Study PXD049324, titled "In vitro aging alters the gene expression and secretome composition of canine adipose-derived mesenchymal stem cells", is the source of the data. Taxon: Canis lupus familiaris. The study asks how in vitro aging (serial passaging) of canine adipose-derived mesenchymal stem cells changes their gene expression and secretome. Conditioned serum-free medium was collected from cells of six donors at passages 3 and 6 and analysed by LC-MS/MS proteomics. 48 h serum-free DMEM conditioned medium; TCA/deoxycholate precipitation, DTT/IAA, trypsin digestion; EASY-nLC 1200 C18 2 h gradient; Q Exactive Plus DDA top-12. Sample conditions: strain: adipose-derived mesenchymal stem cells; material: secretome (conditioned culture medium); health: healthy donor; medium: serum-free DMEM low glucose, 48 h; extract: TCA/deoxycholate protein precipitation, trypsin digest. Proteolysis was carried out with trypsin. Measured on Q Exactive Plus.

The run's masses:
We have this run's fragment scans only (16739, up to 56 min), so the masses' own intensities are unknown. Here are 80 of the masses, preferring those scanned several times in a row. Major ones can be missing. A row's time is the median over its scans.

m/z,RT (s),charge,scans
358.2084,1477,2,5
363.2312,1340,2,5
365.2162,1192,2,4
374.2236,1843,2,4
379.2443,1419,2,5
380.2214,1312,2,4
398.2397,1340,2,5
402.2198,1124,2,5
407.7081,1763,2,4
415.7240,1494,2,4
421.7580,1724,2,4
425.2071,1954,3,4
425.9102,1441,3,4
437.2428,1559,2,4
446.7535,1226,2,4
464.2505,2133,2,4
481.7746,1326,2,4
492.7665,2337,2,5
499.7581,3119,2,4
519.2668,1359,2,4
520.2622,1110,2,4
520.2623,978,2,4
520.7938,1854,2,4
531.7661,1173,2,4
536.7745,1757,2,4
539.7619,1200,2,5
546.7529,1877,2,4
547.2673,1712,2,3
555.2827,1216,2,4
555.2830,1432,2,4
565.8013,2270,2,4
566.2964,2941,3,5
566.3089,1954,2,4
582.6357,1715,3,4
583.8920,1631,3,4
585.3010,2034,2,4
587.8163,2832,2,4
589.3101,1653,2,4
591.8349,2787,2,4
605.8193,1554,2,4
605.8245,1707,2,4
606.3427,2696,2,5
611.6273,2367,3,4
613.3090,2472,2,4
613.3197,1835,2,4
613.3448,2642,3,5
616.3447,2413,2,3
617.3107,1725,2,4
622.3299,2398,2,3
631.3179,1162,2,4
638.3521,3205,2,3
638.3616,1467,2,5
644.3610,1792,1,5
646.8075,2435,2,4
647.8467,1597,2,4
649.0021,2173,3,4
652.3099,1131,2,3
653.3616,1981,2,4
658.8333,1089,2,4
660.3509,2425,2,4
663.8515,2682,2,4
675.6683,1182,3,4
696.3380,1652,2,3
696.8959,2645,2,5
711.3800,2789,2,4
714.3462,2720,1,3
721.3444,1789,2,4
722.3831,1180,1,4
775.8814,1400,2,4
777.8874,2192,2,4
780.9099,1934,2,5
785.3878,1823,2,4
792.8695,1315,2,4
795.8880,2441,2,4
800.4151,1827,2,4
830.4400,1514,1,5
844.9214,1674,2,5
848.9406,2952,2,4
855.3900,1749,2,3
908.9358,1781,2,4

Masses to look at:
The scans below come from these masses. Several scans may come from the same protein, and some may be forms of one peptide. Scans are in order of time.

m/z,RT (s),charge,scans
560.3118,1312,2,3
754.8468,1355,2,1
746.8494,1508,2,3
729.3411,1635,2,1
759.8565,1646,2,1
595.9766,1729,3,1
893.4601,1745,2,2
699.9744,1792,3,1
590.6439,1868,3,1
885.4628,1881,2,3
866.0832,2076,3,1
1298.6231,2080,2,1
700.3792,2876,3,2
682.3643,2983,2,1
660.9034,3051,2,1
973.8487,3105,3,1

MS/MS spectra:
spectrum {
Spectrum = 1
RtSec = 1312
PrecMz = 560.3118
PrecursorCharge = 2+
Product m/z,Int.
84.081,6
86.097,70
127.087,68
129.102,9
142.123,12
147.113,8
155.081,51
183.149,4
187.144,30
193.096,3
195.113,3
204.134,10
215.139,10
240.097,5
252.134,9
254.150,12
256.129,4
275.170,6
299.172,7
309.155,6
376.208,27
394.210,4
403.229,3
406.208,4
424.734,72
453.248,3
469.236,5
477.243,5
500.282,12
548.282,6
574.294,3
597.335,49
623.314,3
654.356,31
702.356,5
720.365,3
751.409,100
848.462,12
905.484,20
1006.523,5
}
Fragment annotation:
- 147.11: y1
- 204.13: y2
- 275.17: y3
- 403.23: y5
- 500.28: y6
- 597.34: y7
- 299.17: y7++
- 654.36: y8
- 751.41: y9
- 376.21: y9++
- 848.46: y10
- 424.73: y10++
- 905.48: y11
- 453.25: y11++
- 1006.52: y12
- 215.14: b2
- 129.10: y1-H2O
- 254.15: b3-H2O
- 187.14: a2
- 127.09: int. GP-CO
- 155.08: int. GP
- 195.11: int. PP
- 252.13: int. GPP
- 256.13: int. TGP
- 309.16: int. GPPG
- 394.21: int. PPGAA
- 406.21: int. PGPPG
- 477.24: int. PGPPGA
- 84.08: K-NH3 immonium
- 86.10: L/I immonium
Candidate sequences:
1. ITGPPGPPGAAGK, probability 99%

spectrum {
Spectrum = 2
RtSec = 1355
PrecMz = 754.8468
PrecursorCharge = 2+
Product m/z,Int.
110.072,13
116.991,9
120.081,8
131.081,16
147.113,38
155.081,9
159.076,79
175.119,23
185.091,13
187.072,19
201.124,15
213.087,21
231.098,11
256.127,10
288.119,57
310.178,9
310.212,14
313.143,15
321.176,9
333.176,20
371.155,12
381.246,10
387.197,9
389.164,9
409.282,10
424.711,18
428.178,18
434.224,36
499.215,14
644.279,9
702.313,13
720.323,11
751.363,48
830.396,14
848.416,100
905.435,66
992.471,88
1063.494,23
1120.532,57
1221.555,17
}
Fragment annotation:
- 147.11: y1
- 333.18: y3
- 434.22: y4
- 751.36: y7
- 848.42: y8
- 424.71: y8++
- 905.44: y9
- 992.47: y10
- 1063.49: y11
- 1120.53: y12
- 159.08: b2
- 288.12: b3
- 389.16: b4
- 830.40: y8-H2O
- 371.16: b4-H2O
- 428.18: b5-H2O
- 499.22: b6-H2O
- 131.08: a2
- 155.08: int. GP
- 187.07: int. GE
- 213.09: int. ET-H2O
- 231.10: int. ET
- 120.08: F immonium
Candidate sequences:
1. TGETGASGPP[Oxidation]GFTGEK, probability 70%

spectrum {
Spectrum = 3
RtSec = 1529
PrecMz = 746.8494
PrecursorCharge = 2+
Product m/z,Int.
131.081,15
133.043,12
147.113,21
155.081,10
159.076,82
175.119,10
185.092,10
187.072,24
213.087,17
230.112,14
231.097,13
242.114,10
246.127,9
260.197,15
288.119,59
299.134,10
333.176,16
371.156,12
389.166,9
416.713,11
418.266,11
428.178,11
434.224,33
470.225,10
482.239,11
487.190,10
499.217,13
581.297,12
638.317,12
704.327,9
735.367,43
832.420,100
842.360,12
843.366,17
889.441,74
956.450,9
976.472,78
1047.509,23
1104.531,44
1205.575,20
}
Fragment annotation:
- 147.11: y1
- 333.18: y3
- 434.22: y4
- 581.30: y5
- 638.32: y6
- 735.37: y7
- 832.42: y8
- 416.71: y8++
- 889.44: y9
- 976.47: y10
- 1047.51: y11
- 1104.53: y12
- 1205.58: y13
- 159.08: b2
- 288.12: b3
- 389.17: b4
- 371.16: b4-H2O
- 428.18: b5-H2O
- 499.22: b6-H2O
- 131.08: a2
- 155.08: int. GP
- 187.07: int. GE
- 213.09: int. ET-H2O
- 230.11: int. TGA
- 231.10: int. ET
- 242.11: int. SGP
Candidate sequences:
1. TGETGASGPPGFTGEK, probability 99%

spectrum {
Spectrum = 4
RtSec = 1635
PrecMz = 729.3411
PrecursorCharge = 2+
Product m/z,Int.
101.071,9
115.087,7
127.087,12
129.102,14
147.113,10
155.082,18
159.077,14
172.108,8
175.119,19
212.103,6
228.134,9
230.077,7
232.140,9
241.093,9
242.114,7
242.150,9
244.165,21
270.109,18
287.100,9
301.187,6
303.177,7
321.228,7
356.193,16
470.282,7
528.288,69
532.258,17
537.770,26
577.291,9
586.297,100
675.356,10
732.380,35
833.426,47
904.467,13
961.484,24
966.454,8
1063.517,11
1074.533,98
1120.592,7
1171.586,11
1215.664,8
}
Fragment annotation:
- 175.12: y1
- 232.14: y2
- 303.18: y3
- 528.29: y6
- 675.36: y7
- 732.38: y8
- 833.43: y9
- 904.47: y10
- 961.48: y11
- 1074.53: y12
- 537.77: y12++
- 1171.59: y13
- 586.30: y13++
- 230.08: b3
- 287.10: b4
- 577.29: y13-H2O++
- 127.09: int. GP-CO
- 155.08: int. GP
- 159.08: int. TG
- 212.10: int. GGP
- 242.11: int. P[Oxidation]GA
Candidate sequences:
1. GDGGPP[Oxidation]GATGFPGAAGR, probability 90%

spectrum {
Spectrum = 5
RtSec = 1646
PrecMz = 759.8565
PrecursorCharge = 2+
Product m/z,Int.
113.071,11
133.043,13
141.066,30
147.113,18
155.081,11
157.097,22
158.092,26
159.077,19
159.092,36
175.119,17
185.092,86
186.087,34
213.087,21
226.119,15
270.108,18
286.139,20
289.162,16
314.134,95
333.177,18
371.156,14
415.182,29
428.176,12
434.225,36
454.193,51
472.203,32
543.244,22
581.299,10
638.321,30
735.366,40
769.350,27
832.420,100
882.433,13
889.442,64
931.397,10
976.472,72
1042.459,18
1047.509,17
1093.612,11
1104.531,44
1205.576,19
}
Against scan 3, the neutral mass is about 26.01 Da heavier. Shared peaks include scan 3's y6, y7, y8, y9, y10, y11, y12 and y13. Shifted by that mass: scan 3's b2 to 185.09, b3 to 314.13, b4 to 415.18.
Fragment annotation:
- 147.11: y1
- 333.18: y3
- 434.23: y4
- 581.30: y5
- 638.32: y6
- 735.37: y7
- 832.42: y8
- 889.44: y9
- 976.47: y10
- 1047.51: y11
- 1104.53: y12
- 1205.58: y13
- 185.09: b2
- 314.13: b3
- 415.18: b4
- 472.20: b5
- 543.24: b6
- 454.19: b5-H2O
- 157.10: a2
- 286.14: a3
- 141.07: int. TG-H2O
- 155.08: int. GP
- 159.08: int. TG
Candidate sequences:
1. [Delta:H(2)C(2)]-TGETGASGPPGFTGEK, probability 85%

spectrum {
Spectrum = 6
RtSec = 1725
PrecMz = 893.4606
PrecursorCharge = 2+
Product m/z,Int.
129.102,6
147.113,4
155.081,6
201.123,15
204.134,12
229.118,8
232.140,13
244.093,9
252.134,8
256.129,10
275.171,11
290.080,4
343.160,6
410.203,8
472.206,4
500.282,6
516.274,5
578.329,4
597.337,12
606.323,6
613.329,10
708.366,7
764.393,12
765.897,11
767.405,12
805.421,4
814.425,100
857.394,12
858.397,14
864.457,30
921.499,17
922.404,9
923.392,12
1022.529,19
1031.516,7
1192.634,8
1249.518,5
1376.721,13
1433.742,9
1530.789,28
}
Fragment annotation:
- 147.11: y1
- 204.13: y2
- 275.17: y3
- 500.28: y6
- 597.34: y7
- 767.41: y9
- 864.46: y10
- 1022.53: y12
- 1192.63: y14
- 1376.72: y16
- 1433.74: y17
- 1530.79: y18
- 765.90: y18++
- 814.43: y19++
- 256.13: b3
- 410.20: b5
- 764.39: b9
- 129.10: y1-H2O
- 708.37: y17-H2O++
- 805.42: y19-H2O++
- 155.08: int. GP
- 252.13: int. GPP
Candidate sequences:
1. TGPPGPSGITGPP[Oxidation]GPPGAAGK, probability 50%
2. TGPPGPSGITGPPGPP[Oxidation]GAAGK, probability 20%
The doubt is over which residue is modified.

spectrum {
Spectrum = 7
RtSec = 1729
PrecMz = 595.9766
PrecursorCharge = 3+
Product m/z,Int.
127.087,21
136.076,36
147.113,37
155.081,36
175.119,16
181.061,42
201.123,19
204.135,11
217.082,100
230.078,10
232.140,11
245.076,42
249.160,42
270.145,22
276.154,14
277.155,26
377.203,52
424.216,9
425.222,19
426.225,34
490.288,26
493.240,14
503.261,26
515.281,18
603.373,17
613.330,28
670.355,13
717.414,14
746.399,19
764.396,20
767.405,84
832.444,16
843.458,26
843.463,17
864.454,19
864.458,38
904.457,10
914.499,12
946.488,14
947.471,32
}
Fragment annotation:
- 147.11: y1
- 204.14: y2
- 613.33: y7
- 670.36: y8
- 767.41: y9
- 864.46: y10
- 764.40: b9
- 424.22: y10-NH3++
- 904.46: b11-H2O
- 493.24: int. PPGPSG
Candidate sequences:
1. TGPPGPSGITGPPGPP[Oxidation]GAAGK, probability 35%

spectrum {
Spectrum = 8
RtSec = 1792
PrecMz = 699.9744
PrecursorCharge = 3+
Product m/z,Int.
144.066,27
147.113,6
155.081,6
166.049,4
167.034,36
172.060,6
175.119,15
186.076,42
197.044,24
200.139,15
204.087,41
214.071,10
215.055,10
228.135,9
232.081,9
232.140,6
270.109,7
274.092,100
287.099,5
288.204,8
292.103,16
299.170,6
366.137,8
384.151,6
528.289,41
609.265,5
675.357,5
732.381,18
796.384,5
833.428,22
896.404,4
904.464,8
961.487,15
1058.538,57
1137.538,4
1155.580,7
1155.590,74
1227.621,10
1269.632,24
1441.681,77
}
Fragment annotation:
- 175.12: y1
- 232.14: y2
- 528.29: y6
- 675.36: y7
- 732.38: y8
- 833.43: y9
- 904.46: y10
- 961.49: y11
- 1058.54: y12
- 1155.59: y13
- 1269.63: y15
- 287.10: b4
- 384.15: b5
- 609.27: b8
- 144.07: oxonium HexNAc fragment
- 186.08: oxonium HexNAc-H2O
- 204.09: oxonium HexNAc
- 274.09: oxonium NeuAc-H2O
- 292.10: oxonium NeuAc
- 366.14: oxonium HexHexNAc
- 1441.68: Y0
- 155.08: int. GP
Candidate sequences:
1. GDGGPPGAT[Glycan:O-HexNAc1Hex1NeuAc1]GFPGAAGR, probability 90%

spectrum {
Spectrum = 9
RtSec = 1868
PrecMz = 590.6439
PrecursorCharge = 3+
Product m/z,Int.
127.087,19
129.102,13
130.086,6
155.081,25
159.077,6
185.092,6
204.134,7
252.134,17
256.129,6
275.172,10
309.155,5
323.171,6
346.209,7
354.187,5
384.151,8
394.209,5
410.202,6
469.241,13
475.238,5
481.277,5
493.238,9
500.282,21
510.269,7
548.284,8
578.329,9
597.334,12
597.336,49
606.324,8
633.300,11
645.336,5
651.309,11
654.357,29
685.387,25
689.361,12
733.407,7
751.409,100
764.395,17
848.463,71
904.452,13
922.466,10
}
Relative to scan 1, the neutral mass is about 650.30 Da heavier. The peaks in common include scan 1's y2, y3, y6, y7, y8, y9 and y10.
Fragment annotation:
- 204.13: y2
- 275.17: y3
- 346.21: y4
- 500.28: y6
- 597.34: y7
- 654.36: y8
- 751.41: y9
- 848.46: y10
- 159.08: b2
- 256.13: b3
- 410.20: b5
- 651.31: b8
- 764.40: b9
- 922.47: b11
- 129.10: y1-H2O
- 130.09: y1-NH3
- 633.30: b8-H2O
- 904.45: b11-H2O
- 127.09: int. GP-CO
- 155.08: int. GP
- 185.09: int. PS
- 252.13: int. GPP
- 309.16: int. GPPG
- 323.17: int. PPGA
- 394.21: int. PPGAA
- 493.24: int. PPGPSG
Candidate sequences:
1. TGPPGPSGITGPPGPPGAAGK, probability 99%

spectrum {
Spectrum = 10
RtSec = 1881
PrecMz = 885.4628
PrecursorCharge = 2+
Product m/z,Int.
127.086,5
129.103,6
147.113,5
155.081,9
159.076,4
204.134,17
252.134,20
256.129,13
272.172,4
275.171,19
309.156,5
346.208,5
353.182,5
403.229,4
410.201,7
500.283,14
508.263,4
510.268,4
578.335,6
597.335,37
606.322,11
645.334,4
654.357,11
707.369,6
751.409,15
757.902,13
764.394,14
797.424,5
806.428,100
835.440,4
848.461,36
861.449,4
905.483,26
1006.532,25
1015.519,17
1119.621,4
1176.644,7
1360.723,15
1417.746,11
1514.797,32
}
Same neutral mass as scan 9, at another charge and at about the same time. Recurring here: that scan's y2, y3, y4, y6, y7, y8, y9 and y10.
Fragment annotation:
- 147.11: y1
- 204.13: y2
- 275.17: y3
- 346.21: y4
- 403.23: y5
- 500.28: y6
- 597.34: y7
- 654.36: y8
- 751.41: y9
- 848.46: y10
- 905.48: y11
- 1006.53: y12
- 1119.62: y13
- 1176.64: y14
- 1360.72: y16
- 1417.75: y17
- 1514.80: y18
- 757.90: y18++
- 806.43: y19++
- 159.08: b2
- 256.13: b3
- 353.18: b4
- 410.20: b5
- 764.39: b9
- 129.10: y1-H2O
- 797.42: y19-H2O++
- 127.09: int. GP-CO
- 155.08: int. GP
- 252.13: int. GPP
- 309.16: int. GPPG
Candidate sequences:
1. TGPPGPSGITGPPGPPGAAGK, probability 99%

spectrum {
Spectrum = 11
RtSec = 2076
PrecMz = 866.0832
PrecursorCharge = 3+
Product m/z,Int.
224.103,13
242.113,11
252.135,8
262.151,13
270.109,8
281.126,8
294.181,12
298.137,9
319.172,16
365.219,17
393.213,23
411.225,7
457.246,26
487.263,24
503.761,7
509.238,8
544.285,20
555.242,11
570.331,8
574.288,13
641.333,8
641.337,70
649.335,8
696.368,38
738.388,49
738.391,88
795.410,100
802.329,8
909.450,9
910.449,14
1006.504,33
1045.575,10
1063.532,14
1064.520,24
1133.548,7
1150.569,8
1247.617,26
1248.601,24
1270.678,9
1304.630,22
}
Fragment annotation:
- 262.15: y2
- 319.17: y3
- 487.26: y5
- 544.29: y6
- 641.34: y7
- 738.39: y8
- 795.41: y9
- 909.45: y10
- 1006.50: y11
- 503.76: y11++
- 1063.53: y12
- 1150.57: y13
- 1247.62: y14
- 1304.63: y15
- 555.24: b6
- 224.10: int. GPS-H2O
- 242.11: int. GPS
- 252.14: int. GPP
- 270.11: int. N[Deamidated]GP
Candidate sequences:
1. GEN[Deamidated]GPVGPTGPIGSAGPSGPNGPPGPAGSR, probability 80%

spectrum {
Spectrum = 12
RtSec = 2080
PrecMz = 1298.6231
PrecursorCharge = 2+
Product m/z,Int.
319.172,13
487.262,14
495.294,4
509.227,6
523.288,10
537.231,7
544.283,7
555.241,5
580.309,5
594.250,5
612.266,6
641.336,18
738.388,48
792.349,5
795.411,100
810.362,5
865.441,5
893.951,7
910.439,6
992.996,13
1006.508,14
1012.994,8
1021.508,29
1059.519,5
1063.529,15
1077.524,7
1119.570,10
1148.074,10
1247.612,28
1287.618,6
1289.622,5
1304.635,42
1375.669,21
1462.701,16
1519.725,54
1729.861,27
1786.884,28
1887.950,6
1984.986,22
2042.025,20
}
Fragment annotation:
- 319.17: y3
- 487.26: y5
- 544.28: y6
- 641.34: y7
- 738.39: y8
- 795.41: y9
- 1006.51: y11
- 1063.53: y12
- 1247.61: y14
- 1304.64: y15
- 1375.67: y16
- 1462.70: y17
- 1519.73: y18
- 1729.86: y20
- 865.44: y20++
- 1786.88: y21
- 893.95: y21++
- 1887.95: y22
- 1984.99: y23
- 993.00: y23++
- 2042.03: y24
- 1021.51: y24++
- 1119.57: y26++
- 1148.07: y27++
- 555.24: b6
- 612.27: b7
- 810.36: b9
- 1077.52: b12
- 1287.62: y15-NH3
- 1012.99: y24-NH3++
- 537.23: b6-H2O
- 594.25: b7-H2O
- 792.35: b9-H2O
- 1059.52: b12-H2O
- 1289.62: prec-H2O++
- 523.29: int. PTGPIG
Candidate sequences:
1. GEN[Deamidated]GPVGPTGPIGSAGPSGPNGPPGPAGSR, probability 95%

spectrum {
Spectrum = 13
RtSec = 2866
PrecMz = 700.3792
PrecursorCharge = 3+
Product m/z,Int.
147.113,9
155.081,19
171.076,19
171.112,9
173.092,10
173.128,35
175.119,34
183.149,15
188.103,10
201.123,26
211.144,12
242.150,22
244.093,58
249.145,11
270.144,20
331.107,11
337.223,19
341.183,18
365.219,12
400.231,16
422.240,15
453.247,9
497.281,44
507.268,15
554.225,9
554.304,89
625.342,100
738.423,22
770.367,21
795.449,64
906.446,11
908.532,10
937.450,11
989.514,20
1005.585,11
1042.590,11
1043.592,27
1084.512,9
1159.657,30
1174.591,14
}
Fragment annotation: nothing assigned
Candidate sequences: none found

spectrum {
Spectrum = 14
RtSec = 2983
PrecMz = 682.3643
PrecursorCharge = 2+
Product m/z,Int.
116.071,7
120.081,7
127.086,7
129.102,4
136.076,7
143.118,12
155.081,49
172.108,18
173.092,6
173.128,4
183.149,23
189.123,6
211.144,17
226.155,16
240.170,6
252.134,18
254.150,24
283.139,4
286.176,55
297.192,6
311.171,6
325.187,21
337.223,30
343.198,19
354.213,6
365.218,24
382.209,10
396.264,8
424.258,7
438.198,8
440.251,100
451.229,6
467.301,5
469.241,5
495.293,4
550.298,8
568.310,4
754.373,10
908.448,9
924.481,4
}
Fragment annotation:
- 189.12: y2
- 286.18: y3
- 343.20: y4
- 440.25: y5
- 325.19: b4
- 424.26: b5
- 495.29: b6
- 924.48: b11
- 143.12: a2
- 240.17: a3
- 297.19: a4
- 396.26: a5
- 467.30: a6
- 252.13: int. PGP
- 254.15: int. PGV
- 365.22: int. PGPL
- 382.21: int. PGVAG
- 469.24: int. PGVAGS
Candidate sequences:
1. GLPGVAGSVGEPGPLG, probability 90%

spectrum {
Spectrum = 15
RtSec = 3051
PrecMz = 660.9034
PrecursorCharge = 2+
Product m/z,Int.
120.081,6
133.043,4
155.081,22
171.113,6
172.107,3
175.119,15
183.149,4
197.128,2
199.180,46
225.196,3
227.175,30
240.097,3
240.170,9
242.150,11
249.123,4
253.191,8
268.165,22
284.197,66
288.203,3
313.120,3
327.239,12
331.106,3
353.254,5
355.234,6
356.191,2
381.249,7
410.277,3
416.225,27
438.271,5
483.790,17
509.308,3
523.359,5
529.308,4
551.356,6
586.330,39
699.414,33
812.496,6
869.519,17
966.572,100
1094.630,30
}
Fragment annotation:
- 175.12: y1
- 416.23: y4
- 529.31: y5
- 586.33: y6
- 699.41: y7
- 812.50: y8
- 869.52: y9
- 966.57: y10
- 483.79: y10++
- 1094.63: y12
- 227.18: b2
- 284.20: b3
- 355.23: b4
- 509.31: b6
- 199.18: a2
- 327.24: a4
- 155.08: int. PG
- 171.11: int. LG
- 242.15: int. LGA
- 268.17: int. PGI
- 381.25: int. PGIL
- 438.27: int. PGILG
- 551.36: int. PGILGL
Candidate sequences:
1. LLGAPGILGLPGSR, probability 99%

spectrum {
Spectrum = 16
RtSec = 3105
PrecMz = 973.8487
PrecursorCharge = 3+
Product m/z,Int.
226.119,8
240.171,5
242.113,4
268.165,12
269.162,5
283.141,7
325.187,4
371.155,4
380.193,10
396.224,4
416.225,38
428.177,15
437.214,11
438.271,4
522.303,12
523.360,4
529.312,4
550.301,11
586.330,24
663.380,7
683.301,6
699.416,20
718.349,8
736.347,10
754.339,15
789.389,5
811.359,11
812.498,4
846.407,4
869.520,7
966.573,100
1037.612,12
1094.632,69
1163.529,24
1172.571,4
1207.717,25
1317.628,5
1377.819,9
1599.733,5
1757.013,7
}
Relative to scan 15, this peptide measures about 1598.73 Da heavier. Shared peaks include scan 15's y4, y5, y6, y7, y8, y9, y10 and y12.
Fragment annotation:
- 416.23: y4
- 529.31: y5
- 586.33: y6
- 699.42: y7
- 812.50: y8
- 869.52: y9
- 966.57: y10
- 1037.61: y11
- 1094.63: y12
- 1207.72: y13
- 1377.82: y15
- 1757.01: y19
- 242.11: b3
- 428.18: b5
- 683.30: b8
- 754.34: b9
- 811.36: b10
- 1163.53: b14
- 1599.73: b19
- 226.12: int. PQ
- 268.17: int. PGI
- 283.14: int. GPQ
- 325.19: int. GLPG
- 371.16: int. PSGE
- 380.19: int. PGPQ
- 396.22: int. PQGL
- 437.21: int. PGPQG
- 438.27: int. PGILG
- 550.30: int. PGPQGL
Candidate sequences:
1. GPSGEPGTAGPPGTPGPQGLLGAPGILGLPGSR, probability 99%

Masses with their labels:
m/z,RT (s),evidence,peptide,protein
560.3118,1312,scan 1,ITGPPGPPGAAGK,COL1A2
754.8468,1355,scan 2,TGETGASGPP[Oxidation]GFTGEK (uncertain),"COL1A2, if the peptide is right"
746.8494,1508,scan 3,TGETGASGPPGFTGEK,COL1A2
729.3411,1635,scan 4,GDGGPP[Oxidation]GATGFPGAAGR,COL1A2
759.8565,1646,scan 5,[Delta:H(2)C(2)]-TGETGASGPPGFTGEK,COL1A2
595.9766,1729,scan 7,TGPPGPSGITGPPGPP[Oxidation]GAAGK (only a guess),"COL1A2, if the peptide is right"
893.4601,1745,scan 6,TGPPGPSGITGPP[Oxidation]GPPGAAGK (only a guess),"COL1A2, if the peptide is right"
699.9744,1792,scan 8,GDGGPPGAT[Glycan:O-HexNAc1Hex1NeuAc1]GFPGAAGR,COL1A2
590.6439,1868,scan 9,TGPPGPSGITGPPGPPGAAGK,COL1A2
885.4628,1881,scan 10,TGPPGPSGITGPPGPPGAAGK,COL1A2
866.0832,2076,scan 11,GEN[Deamidated]GPVGPTGPIGSAGPSGPNGPPGPAGSR (uncertain),"COL1A2, if the peptide is right"
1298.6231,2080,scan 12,GEN[Deamidated]GPVGPTGPIGSAGPSGPNGPPGPAGSR,COL1A2
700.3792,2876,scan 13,unlabelled,-
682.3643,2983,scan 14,GLPGVAGSVGEPGPLG,COL1A2
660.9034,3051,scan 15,LLGAPGILGLPGSR,COL1A2
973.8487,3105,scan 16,GPSGEPGTAGPPGTPGPQGLLGAPGILGLPGSR,COL1A2

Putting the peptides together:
- Scans 1, 3, 4, 5, 8, 9, 10, 12, 14, 15 and 16: 8 peptides of Collagen alpha-2(I) chain (COL1A2, O46392). These scans cover residues 748-815, 831-879 and 883-898 of its 1366 residues. Scans 2, 6, 7 and 11 may belong here too.